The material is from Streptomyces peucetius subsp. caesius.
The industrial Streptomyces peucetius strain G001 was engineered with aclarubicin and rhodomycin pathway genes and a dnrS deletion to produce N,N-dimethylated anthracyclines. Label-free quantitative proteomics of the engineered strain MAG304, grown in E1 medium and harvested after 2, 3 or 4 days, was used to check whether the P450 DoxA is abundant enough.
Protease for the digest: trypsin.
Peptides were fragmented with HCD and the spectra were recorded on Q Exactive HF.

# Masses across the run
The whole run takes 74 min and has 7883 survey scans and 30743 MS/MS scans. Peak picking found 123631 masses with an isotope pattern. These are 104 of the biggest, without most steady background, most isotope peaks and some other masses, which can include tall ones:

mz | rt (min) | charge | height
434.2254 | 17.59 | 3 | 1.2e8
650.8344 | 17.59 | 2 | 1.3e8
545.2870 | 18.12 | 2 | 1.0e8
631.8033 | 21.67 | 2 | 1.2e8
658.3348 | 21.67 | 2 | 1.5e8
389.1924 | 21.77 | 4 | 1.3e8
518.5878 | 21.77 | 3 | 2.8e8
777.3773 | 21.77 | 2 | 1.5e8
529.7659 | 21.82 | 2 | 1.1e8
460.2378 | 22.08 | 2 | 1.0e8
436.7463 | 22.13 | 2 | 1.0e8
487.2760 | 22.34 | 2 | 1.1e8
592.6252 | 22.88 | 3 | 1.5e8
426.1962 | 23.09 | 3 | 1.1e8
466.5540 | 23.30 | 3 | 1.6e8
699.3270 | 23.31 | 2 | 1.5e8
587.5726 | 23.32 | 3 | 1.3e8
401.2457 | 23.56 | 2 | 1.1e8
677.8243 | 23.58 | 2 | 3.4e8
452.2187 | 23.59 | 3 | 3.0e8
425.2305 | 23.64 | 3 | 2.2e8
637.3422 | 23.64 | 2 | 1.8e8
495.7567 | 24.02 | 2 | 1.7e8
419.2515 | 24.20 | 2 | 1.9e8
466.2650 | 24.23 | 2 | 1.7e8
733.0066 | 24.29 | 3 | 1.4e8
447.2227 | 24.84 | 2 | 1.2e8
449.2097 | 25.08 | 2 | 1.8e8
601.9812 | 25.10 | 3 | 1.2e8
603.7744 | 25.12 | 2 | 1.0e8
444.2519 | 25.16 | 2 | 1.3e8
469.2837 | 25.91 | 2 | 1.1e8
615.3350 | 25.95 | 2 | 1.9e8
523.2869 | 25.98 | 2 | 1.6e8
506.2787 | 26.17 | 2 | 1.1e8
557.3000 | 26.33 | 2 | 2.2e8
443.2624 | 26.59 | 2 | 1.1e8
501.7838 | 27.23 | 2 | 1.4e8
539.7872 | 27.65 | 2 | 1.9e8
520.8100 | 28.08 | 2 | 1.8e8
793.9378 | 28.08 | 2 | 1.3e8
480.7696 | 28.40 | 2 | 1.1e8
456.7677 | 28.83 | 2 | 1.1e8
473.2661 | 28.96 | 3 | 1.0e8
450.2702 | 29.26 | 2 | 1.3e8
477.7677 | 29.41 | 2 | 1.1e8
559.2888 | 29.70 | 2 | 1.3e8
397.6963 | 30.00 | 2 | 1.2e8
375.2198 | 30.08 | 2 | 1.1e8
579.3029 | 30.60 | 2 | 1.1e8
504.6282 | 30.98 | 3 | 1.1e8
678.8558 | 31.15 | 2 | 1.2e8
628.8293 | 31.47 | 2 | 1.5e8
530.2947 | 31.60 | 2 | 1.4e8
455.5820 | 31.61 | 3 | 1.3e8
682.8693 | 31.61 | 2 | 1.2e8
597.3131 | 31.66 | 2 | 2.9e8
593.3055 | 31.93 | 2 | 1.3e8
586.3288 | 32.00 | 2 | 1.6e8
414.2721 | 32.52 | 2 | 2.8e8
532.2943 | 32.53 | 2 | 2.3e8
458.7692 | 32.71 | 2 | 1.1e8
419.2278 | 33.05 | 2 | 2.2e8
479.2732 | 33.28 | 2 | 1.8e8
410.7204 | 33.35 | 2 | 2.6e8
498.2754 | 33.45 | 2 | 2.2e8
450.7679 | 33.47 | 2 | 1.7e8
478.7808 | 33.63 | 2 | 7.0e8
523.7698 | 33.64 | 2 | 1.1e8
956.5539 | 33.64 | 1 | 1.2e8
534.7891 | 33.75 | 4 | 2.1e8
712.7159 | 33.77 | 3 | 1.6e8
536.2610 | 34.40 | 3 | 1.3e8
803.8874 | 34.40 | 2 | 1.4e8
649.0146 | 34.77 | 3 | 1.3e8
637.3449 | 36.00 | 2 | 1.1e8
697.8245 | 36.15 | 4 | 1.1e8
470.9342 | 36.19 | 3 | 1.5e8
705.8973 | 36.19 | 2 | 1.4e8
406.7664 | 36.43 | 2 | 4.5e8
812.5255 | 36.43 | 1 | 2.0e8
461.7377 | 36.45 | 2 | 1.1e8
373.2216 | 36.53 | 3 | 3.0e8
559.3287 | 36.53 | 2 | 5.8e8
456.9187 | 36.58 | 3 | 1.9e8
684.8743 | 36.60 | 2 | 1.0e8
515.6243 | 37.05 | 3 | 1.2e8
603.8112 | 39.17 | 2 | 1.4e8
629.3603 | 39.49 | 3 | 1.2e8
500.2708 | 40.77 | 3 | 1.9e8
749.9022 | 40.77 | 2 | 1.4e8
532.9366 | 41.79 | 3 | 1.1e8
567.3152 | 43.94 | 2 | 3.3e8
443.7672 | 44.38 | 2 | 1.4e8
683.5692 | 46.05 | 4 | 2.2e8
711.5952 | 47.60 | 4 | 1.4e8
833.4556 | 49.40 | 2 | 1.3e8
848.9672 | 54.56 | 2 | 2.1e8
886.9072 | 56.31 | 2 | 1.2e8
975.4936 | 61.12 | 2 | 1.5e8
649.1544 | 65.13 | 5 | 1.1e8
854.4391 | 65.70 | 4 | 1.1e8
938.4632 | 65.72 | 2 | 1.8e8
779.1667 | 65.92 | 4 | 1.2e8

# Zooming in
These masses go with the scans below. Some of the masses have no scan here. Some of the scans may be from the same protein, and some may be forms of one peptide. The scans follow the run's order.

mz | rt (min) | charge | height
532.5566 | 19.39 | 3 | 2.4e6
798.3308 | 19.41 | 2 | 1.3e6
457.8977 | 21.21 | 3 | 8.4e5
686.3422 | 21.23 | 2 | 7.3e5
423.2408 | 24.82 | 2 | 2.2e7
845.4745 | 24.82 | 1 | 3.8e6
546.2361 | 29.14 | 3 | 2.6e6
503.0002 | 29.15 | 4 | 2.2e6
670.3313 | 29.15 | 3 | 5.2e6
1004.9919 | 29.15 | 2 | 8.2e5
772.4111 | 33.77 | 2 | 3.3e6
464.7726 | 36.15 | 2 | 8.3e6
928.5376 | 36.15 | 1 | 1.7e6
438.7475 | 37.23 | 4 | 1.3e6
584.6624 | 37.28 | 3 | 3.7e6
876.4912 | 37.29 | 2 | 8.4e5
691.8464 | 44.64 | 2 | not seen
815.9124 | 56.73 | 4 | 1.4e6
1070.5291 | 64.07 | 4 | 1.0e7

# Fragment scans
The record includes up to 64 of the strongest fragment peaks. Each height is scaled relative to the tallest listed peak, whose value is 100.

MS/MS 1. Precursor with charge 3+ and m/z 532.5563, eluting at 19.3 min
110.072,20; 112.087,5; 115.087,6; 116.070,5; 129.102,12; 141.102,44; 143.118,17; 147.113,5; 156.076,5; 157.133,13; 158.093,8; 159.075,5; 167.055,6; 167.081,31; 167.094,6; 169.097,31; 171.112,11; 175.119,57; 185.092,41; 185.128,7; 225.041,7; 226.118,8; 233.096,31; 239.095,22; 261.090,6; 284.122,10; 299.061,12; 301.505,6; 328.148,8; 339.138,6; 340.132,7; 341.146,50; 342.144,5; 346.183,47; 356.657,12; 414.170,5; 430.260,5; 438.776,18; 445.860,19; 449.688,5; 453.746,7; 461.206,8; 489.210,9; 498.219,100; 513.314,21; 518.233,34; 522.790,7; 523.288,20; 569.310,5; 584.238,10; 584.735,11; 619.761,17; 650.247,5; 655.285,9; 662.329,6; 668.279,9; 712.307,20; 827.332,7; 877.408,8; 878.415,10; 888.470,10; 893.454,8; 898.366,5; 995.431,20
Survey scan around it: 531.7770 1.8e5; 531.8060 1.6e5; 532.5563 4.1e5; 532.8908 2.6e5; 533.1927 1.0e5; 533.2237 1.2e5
Annotation: 175.119 y1 +R; 346.183 y4 +GGG; 461.206 y5 +N(+0.98); 518.233 y6 +G; 655.285 y7 +H; 328.148 y7^2; 712.307 y8 +G; 356.657 y8^2; 827.332 y9 +D; 414.170 y9^2; 898.366 y10 +A; 449.688 y10^2; 995.431 y11 +P; 498.219 y11^2; 584.238 y13^2 +GD; 619.761 y14^2 +A; 668.279 y15^2 +P; 445.860 y15^3; 261.090 b2 +EM; 158.093 y1-NH3; 489.210 y11-H2O^2; 340.132 b3-H2O; 233.096 a2; 141.102 int. PA-CO; 169.097 int. PA; 226.118 int. PAG; 284.122 int. DPA; 341.146 int. PAGD; 110.072 immonium H; 112.087 immonium R-NH3; 584.735 y13^2 13C
Assignment: EMPAGDPADGHGN(+0.98)GGGR
Reliability: 0.99

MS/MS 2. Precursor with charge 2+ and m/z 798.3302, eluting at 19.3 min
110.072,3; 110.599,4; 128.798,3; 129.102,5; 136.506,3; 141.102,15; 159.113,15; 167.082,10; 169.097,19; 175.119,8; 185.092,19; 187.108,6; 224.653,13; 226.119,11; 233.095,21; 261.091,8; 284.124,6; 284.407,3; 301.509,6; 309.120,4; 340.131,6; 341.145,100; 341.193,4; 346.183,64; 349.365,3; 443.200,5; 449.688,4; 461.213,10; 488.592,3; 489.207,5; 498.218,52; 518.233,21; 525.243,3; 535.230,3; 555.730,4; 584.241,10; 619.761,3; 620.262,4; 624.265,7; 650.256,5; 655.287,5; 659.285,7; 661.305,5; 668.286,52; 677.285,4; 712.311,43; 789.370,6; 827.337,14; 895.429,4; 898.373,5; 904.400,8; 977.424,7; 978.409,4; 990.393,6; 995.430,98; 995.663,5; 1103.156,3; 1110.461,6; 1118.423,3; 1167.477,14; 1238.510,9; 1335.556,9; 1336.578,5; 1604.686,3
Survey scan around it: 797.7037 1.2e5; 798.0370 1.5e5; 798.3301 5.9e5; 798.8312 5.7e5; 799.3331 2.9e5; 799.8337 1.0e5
The same neutral mass as scan 1, in a different charge state and at about the same time. Shared peaks include scan 1's y9, y10, y10^2, y11, y11^2, y13^2, y14^2 and y15^2.
Annotation: 175.119 y1 +R; 346.183 y4 +GGG; 461.213 y5 +N(+0.98); 518.233 y6 +G; 655.287 y7 +H; 712.311 y8 +G; 827.337 y9 +D; 898.373 y10 +A; 449.688 y10^2; 995.430 y11 +P; 498.218 y11^2; 1110.461 y12 +D; 555.730 y12^2; 1167.477 y13 +G; 584.241 y13^2; 1238.510 y14 +A; 619.761 y14^2; 1335.556 y15 +P; 668.286 y15^2; 261.091 b2 +EM; 977.424 y11-H2O; 978.409 y11-NH3; 489.207 y11-H2O^2; 659.285 y15-H2O^2; 340.131 b3-H2O; 233.095 a2; 141.102 int. PA-CO; 169.097 int. PA; 226.119 int. PAG; 284.124 int. DPA; 341.145 int. PAGD; 110.072 immonium H; 620.262 y14^2 13C
Assignment: EMPAGDPADGHGN(+0.98)GGGR
Reliability: 0.99

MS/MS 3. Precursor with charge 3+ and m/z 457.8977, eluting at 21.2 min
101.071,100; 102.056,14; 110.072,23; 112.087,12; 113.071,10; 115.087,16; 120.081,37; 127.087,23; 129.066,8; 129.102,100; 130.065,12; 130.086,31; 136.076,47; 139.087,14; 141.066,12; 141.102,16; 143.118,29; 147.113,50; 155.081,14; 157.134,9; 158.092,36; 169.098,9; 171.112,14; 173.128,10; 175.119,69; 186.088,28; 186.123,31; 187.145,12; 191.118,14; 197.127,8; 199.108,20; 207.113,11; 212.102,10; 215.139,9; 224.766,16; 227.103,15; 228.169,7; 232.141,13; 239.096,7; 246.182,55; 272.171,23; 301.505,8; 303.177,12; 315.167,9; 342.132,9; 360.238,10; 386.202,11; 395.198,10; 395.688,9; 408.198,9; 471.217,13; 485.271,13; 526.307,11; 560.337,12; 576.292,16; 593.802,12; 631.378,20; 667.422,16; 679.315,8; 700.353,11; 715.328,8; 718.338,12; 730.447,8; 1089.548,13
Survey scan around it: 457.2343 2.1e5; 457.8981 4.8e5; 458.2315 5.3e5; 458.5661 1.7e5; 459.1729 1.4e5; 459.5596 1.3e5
Annotation: 147.113 y1 +K; 246.182 y2 +V; 560.337 y5 +AKD; 631.378 y6 +A; 730.447 y7 +V; 1089.548 y10 +EDD; 593.802 y11^2 +P; 129.066 b1 +(+57.02)-A; 186.088 b2 +G; 129.102 y1-H2O; 130.086 y1-NH3; 228.169 y2-H2O; 101.071 a1; 158.092 a2; 315.167 int. AKD; 342.132 int. PED; 386.202 int. AAKD; 102.056 immonium E
Assignment: (+57.02)-AGPEDDVAAKDVK
Reliability: 0.85
Next best: something else (confidence 0.15)

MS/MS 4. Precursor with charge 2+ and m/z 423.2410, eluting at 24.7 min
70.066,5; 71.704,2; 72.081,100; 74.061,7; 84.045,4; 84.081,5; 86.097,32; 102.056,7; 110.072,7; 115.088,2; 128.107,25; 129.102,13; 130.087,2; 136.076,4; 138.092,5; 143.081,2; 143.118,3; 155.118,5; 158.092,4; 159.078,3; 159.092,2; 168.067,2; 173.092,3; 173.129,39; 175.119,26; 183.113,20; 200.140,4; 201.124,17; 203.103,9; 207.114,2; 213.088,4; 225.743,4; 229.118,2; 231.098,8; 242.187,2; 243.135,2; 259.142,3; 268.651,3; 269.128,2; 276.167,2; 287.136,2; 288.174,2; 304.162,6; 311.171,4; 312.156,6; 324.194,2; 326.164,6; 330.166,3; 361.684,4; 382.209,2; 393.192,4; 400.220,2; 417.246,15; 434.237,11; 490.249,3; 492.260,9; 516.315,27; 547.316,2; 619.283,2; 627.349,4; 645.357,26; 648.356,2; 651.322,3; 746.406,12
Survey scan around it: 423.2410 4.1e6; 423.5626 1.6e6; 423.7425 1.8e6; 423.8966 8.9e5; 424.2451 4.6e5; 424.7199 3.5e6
Annotation: 175.119 y1 +R; 304.162 y2 +E; 417.246 y3 +L; 516.315 y4 +V; 645.357 y5 +E; 746.406 y6 +T; 201.124 b2 +VT; 330.166 b3 +E; 158.092 y1-NH3; 287.136 y2-NH3; 400.220 y3-NH3; 627.349 y5-H2O; 183.113 b2-H2O; 312.156 b3-H2O; 173.129 a2; 203.103 int. TE-CO; 213.088 int. TE-H2O; 229.118 int. EV; 231.098 int. TE; 243.135 int. LE; 72.081 immonium V; 74.061 immonium T; 84.045 immonium E-H2O; 86.097 immonium L/I; 102.056 immonium E
Assignment: VTEVLER
Reliability: 0.99

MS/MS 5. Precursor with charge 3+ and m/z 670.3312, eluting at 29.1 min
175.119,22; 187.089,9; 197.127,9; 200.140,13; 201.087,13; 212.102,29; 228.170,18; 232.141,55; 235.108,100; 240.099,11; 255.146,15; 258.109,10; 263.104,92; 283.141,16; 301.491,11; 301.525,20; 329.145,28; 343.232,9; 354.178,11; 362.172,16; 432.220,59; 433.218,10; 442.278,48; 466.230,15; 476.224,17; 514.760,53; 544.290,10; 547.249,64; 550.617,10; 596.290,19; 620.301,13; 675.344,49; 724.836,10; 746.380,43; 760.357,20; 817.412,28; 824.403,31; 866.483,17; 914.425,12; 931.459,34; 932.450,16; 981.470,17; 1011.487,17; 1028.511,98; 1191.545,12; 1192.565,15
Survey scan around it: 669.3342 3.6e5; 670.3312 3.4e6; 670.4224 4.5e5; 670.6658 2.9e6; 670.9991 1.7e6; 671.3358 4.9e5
Annotation: 175.119 y1 +R; 232.141 y2 +G; 432.220 y4 +AE; 547.249 y5 +D; 675.344 y6 +K; 746.380 y7 +A; 817.412 y8 +A; 931.459 y9 +N; 466.230 y9^2; 1028.511 y10 +P; 514.760 y10^2; 596.290 y11^2 +Y; 724.836 y13^2 +EQ; 760.357 y14^2 +A; 824.403 y15^2 +K; 263.104 b2 +DF; 362.172 b3 +V; 981.470 b8; 1192.565 b10 +PN; 914.425 y9-NH3; 1011.487 y10-NH3; 235.108 a2; 200.140 int. KA; 201.087 int. AE; 212.102 int. PN; 228.170 int. VK; 240.099 int. EQ-H2O; 258.109 int. EQ; 283.141 int. PNA; 329.145 int. AEQ; 354.178 int. PNAA
Assignment: DFVKAEQYPNAAKDAEGR
Reliability: 0.99

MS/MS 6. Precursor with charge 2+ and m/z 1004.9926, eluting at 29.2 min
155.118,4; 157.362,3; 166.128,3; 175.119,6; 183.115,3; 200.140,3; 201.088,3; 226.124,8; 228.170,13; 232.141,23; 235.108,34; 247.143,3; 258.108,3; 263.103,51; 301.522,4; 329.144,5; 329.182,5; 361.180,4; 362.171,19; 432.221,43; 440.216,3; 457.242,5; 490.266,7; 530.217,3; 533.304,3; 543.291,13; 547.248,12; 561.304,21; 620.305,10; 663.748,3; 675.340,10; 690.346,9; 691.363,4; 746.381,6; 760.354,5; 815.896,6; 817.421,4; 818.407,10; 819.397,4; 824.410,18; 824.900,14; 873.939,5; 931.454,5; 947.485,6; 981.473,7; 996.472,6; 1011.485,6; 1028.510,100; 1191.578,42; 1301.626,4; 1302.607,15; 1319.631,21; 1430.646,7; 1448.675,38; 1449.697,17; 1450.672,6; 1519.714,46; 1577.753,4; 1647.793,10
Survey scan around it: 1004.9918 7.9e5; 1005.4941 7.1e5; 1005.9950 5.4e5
The same neutral mass as scan 5, at another charge and at about the same time. The peaks in common include scan 5's y5, y6, y7, y8, y9, y10, y14^2 and y15^2.
Annotation: 175.119 y1 +R; 232.141 y2 +G; 361.180 y3 +E; 432.221 y4 +A; 547.248 y5 +D; 675.340 y6 +K; 746.381 y7 +A; 817.421 y8 +A; 931.454 y9 +N; 1028.510 y10 +P; 1191.578 y11 +Y; 1319.631 y12 +Q; 1448.675 y13 +E; 1519.714 y14 +A; 760.354 y14^2; 1647.793 y15 +K; 824.410 y15^2; 873.939 y16^2 +V; 947.485 y17^2 +F; 263.103 b2 +DF; 362.171 b3 +V; 490.266 b4 +K; 561.304 b5 +A; 690.346 b6 +E; 818.407 b7 +Q; 981.473 b8 +Y; 1577.753 b14; 824.900 b15^2 +A; 530.217 y5-NH3; 1011.485 y10-NH3; 1301.626 y12-H2O; 1302.607 y12-NH3; 1430.646 y13-H2O; 543.291 b5-H2O; 815.896 b15-H2O^2; 235.108 a2; 996.472 p-NH3^2; 200.140 int. KA; 201.088 int. AE; 228.170 int. VK; 247.143 int. FV; 258.108 int. EQ; 329.144 int. AEQ; 329.182 int. KAE; 457.242 int. KAEQ
Assignment: DFVKAEQYPNAAKDAEGR
Reliability: 0.99

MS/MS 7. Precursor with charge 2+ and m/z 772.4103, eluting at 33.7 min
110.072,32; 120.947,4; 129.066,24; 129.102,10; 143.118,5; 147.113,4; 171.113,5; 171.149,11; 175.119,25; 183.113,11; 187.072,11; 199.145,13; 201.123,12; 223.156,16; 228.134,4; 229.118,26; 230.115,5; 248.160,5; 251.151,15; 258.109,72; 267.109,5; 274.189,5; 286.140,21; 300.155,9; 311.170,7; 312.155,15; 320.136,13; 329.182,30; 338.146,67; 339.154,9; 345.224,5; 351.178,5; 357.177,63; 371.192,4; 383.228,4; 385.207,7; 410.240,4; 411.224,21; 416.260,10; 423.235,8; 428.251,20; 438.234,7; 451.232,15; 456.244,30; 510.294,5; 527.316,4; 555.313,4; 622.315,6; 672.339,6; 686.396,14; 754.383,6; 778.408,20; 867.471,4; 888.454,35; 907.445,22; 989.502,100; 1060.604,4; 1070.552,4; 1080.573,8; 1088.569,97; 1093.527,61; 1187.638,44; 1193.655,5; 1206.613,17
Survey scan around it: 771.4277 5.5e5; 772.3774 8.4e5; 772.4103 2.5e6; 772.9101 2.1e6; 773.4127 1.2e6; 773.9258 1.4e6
Annotation: no ion series assigned
Assignment: none found

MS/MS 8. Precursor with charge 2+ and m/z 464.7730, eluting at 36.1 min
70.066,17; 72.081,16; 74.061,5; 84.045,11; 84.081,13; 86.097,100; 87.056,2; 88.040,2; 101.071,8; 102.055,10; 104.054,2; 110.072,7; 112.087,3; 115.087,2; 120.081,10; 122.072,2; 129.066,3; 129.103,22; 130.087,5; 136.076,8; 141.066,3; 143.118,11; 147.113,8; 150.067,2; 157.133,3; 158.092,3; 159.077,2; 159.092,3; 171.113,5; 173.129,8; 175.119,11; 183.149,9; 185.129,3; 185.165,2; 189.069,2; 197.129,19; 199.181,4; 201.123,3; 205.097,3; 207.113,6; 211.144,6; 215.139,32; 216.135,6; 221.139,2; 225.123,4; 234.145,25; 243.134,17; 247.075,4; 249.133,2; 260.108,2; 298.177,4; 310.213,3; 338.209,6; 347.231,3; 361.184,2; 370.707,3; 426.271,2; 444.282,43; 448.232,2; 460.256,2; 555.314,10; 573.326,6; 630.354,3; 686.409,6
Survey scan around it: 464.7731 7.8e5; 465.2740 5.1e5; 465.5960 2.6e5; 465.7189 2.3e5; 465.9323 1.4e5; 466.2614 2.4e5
Annotation: 147.113 y1 +K; 234.145 y2 +S; 347.231 y3 +I; 444.282 y4 +P; 573.326 y5 +E; 686.409 y6 +L; 243.134 b2 +EL; 129.103 y1-H2O; 130.087 y1-NH3; 216.135 y2-H2O; 426.271 y4-H2O; 555.314 y5-H2O; 225.123 b2-H2O; 338.209 b3-H2O; 102.055 a1; 215.139 a2; 173.129 int. IS-CO; 183.149 int. PI-CO; 201.123 int. IS; 211.144 int. PI; 298.177 int. PIS; 70.066 immonium P; 84.045 immonium E-H2O; 84.081 immonium K-NH3; 86.097 immonium L/I
Assignment: ELLEPISK
Reliability: 0.99

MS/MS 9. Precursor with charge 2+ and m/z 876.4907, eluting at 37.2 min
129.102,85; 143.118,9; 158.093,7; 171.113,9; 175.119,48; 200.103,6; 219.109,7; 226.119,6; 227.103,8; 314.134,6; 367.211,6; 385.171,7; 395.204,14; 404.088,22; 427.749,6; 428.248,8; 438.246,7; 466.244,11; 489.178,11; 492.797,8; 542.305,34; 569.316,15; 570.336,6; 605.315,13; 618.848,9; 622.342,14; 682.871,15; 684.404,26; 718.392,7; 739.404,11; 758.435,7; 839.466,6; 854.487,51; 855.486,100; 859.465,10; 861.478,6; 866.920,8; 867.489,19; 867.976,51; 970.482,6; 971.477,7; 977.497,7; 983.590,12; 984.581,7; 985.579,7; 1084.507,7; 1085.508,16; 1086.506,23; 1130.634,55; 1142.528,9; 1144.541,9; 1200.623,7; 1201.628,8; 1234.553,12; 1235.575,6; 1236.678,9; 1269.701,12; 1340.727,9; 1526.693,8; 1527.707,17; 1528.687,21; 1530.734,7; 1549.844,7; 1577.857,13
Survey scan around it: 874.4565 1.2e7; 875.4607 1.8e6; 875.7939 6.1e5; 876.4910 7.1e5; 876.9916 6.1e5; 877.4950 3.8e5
Annotation: 175.119 y1 +R; 1130.634 y11; 395.204 b4; 466.244 b5 +A; 622.342 b6 +R; 569.316 b11^2; 1236.678 b12 +V; 618.848 b12^2; 682.871 b13^2 +Q; 718.392 b14^2 +A; 1577.857 b16 +AA; 158.093 y1-NH3; 1269.701 y12-NH3; 739.404 y14-NH3^2; 605.315 b6-NH3; 859.465 b9-H2O; 367.211 a4; 438.246 a5; 867.489 p-H2O^2; 867.976 p-NH3^2
Assignment: SGLHARPASLFVQAAAR
Reliability: 0.99

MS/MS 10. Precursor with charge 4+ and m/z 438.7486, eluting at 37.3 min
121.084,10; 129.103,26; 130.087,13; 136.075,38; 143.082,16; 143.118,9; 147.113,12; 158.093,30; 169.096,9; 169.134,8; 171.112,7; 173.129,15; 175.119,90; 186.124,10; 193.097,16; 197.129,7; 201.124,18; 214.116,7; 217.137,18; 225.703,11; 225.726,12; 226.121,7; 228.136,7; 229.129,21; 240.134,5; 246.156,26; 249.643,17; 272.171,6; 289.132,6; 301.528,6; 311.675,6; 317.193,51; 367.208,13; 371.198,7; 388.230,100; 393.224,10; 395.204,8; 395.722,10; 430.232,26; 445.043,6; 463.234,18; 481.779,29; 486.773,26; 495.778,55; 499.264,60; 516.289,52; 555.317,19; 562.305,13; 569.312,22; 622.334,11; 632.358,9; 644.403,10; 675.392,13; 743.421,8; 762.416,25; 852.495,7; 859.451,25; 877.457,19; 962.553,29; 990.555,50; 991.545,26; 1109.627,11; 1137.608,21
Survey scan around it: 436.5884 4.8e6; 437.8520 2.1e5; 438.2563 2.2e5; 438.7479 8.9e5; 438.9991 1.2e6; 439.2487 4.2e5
The same neutral mass as scan 9, at another charge and at about the same time. Recurring here: scan 9's b4, b6, b11^2 and y1.
Annotation: 175.119 y1 +R; 246.156 y2 +A; 317.193 y3 +A; 388.230 y4 +A; 516.289 y5 +Q; 962.553 y9; 481.779 y9^2; 395.204 b4; 622.334 b6 +AR; 311.675 b6^2; 395.722 b8^2 +PA; 877.457 b9 +S; 990.555 b10 +L; 495.778 b10^2; 1137.608 b11 +F; 569.312 b11^2; 158.093 y1-NH3; 229.129 y2-NH3; 499.264 y5-NH3; 240.134 b3-H2O; 859.451 b9-H2O; 430.232 b9-H2O^2; 486.773 b10-H2O^2; 367.208 a4; 1109.627 a11; 143.082 int. AA; 143.118 int. GL-CO; 169.096 int. PA; 171.112 int. GL; 173.129 int. SL-CO; 201.124 int. SL; 228.136 int. VQ
Assignment: SGLHARPASLFVQAAAR
Reliability: 0.99

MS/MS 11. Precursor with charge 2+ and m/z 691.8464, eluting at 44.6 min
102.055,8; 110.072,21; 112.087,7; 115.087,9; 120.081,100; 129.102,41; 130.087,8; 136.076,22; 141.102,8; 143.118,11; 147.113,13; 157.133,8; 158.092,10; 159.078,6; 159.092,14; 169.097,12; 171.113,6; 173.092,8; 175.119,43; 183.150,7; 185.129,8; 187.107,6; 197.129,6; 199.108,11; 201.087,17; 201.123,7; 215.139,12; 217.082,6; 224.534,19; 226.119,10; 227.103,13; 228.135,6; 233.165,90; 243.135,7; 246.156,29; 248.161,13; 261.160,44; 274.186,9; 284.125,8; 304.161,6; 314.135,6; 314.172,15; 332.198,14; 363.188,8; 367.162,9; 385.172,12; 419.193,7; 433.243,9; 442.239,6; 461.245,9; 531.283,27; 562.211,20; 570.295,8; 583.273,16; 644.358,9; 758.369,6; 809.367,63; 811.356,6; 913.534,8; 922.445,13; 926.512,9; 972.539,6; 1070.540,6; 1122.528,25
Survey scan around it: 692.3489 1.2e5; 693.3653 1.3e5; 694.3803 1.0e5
Annotation: 147.113 y1 +K; 248.161 y2 +T; 363.188 y3 +D; 583.273 y5 +GY; 809.367 y7 +PE; 922.445 y8 +L; 1122.528 y10 +AE; 261.160 b2 +FI; 332.198 b3 +A; 461.245 b4 +E; 129.102 y1-H2O; 130.087 y1-NH3; 233.165 a2; 433.243 a4; 157.133 int. IA-CO; 173.092 int. AE-CO; 185.129 int. IA; 199.108 int. PE-CO; 201.087 int. AE; 215.139 int. EL-CO; 217.082 int. DT; 227.103 int. PE; 243.135 int. EL; 284.125 int. PEG; 314.172 int. IAE; 562.211 int. PEGYD; 102.055 immonium E; 120.081 immonium F; 136.076 immonium Y
Assignment: FIAELPEGYDTK
Reliability: 0.99

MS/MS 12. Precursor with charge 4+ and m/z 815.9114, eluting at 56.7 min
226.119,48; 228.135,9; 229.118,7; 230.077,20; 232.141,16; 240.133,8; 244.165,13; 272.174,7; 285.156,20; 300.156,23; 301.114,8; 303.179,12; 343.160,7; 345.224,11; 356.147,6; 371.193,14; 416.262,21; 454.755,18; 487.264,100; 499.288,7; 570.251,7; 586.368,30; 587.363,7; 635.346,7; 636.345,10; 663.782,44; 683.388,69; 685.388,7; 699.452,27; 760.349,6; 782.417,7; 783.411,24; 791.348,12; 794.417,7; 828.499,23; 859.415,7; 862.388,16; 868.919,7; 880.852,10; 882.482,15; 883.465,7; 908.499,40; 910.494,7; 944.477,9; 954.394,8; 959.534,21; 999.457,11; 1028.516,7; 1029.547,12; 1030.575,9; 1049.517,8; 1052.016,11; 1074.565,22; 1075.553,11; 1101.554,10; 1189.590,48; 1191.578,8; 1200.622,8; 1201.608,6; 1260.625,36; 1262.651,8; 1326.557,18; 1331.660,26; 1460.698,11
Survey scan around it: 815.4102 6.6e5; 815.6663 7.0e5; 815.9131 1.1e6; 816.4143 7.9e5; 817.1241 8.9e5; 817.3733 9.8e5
Annotation: 487.264 y4; 683.388 y6 +PV; 908.499 y8 +PQ; 454.755 y8^2; 230.077 b2 +DN; 301.114 b3 +A; 944.477 b9; 285.156 y5-NH3^2; 794.417 y7-NH3; 570.251 b6-H2O
Assignment: DNASTVKVEIN(+0.98)MPAEHPLSSVMPQPVPGWK with an M+1 precursor
Reliability: 0.35
Next best: DNASTVKVEINMPAEHPLSSVMPQPVPGWK with an M+2 precursor (confidence 0.20); something else (confidence 0.45)
The extra dalton could be deamidation or an isotope peak.

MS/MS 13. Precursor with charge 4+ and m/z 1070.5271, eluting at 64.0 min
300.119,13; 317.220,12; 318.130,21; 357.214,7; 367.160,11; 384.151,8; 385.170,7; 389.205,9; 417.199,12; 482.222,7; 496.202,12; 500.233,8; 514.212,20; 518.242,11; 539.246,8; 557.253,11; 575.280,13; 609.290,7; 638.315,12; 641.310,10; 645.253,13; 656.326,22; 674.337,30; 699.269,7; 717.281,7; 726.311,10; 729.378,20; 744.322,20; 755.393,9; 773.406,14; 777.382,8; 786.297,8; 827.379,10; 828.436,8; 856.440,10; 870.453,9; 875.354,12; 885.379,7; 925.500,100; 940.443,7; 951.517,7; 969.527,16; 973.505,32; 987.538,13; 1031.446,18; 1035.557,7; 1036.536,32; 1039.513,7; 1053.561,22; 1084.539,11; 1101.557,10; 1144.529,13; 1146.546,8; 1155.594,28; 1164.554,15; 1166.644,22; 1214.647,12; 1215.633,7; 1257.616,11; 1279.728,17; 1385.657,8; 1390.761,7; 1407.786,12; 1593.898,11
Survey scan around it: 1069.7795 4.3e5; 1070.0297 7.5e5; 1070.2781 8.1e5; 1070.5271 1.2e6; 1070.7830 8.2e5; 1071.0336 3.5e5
Annotation: 317.220 y3 +GLK; 777.382 y7; 973.505 y9 +PV; 1101.557 y10 +Q; 1214.647 y11 +I; 318.130 b3 +TTD; 417.199 b4 +V; 518.242 b5 +T; 674.337 b7 +GV; 773.406 b8 +V; 987.538 b10 +TL; 1084.539 y10-NH3; 300.119 b3-H2O; 500.233 b5-H2O; 557.253 b6-H2O; 656.326 b7-H2O; 755.393 b8-H2O; 856.440 b9-H2O; 969.527 b10-H2O; 389.205 a4; 357.214 int. VTGV; 384.151 int. PGDN; 385.170 int. PEGT; 514.212 int. PEGTE
Assignment: TTDVTGVVTLPEGTEM(+15.99)VMPGDNTEMTVELIQPVAMEEGLK with an M+1 precursor
Reliability: 0.30
Next best: TTDVTGVVTLPEGTEMVMPGDNTEM(+15.99)TVELIQPVAMEEGLK with an M+1 precursor (confidence 0.30); TTDVTGVVTLPEGTEMVM(+15.99)PGDNTEMTVELIQPVAMEEGLK with an M+1 precursor (confidence 0.25); something else (confidence 0.15)
Same sequence; the site is what is uncertain.

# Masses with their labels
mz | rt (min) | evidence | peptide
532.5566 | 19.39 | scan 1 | EMPAGDPADGHGN(+0.98)GGGR
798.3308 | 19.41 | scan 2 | EMPAGDPADGHGN(+0.98)GGGR
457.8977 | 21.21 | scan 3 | (+57.02)-AGPEDDVAAKDVK
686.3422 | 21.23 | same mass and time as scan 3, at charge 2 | (+57.02)-AGPEDDVAAKDVK
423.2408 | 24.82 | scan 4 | VTEVLER
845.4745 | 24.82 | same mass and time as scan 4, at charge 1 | VTEVLER
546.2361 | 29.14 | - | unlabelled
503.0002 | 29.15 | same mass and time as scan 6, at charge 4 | DFVKAEQYPNAAKDAEGR
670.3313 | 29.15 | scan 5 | DFVKAEQYPNAAKDAEGR
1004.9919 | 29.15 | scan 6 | DFVKAEQYPNAAKDAEGR
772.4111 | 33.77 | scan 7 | unlabelled
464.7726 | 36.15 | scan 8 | ELLEPISK
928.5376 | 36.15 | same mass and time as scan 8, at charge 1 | ELLEPISK
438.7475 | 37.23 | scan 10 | SGLHARPASLFVQAAAR
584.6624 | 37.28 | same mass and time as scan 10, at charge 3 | SGLHARPASLFVQAAAR
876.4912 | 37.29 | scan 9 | SGLHARPASLFVQAAAR
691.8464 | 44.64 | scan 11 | FIAELPEGYDTK
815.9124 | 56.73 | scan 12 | DNASTVKVEIN(+0.98)MPAEHPLSSVMPQPVPGWK with an M+1 precursor (only a guess)
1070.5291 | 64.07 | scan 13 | TTDVTGVVTLPEGTEM(+15.99)VMPGDNTEMTVELIQPVAMEEGLK with an M+1 precursor (site uncertain)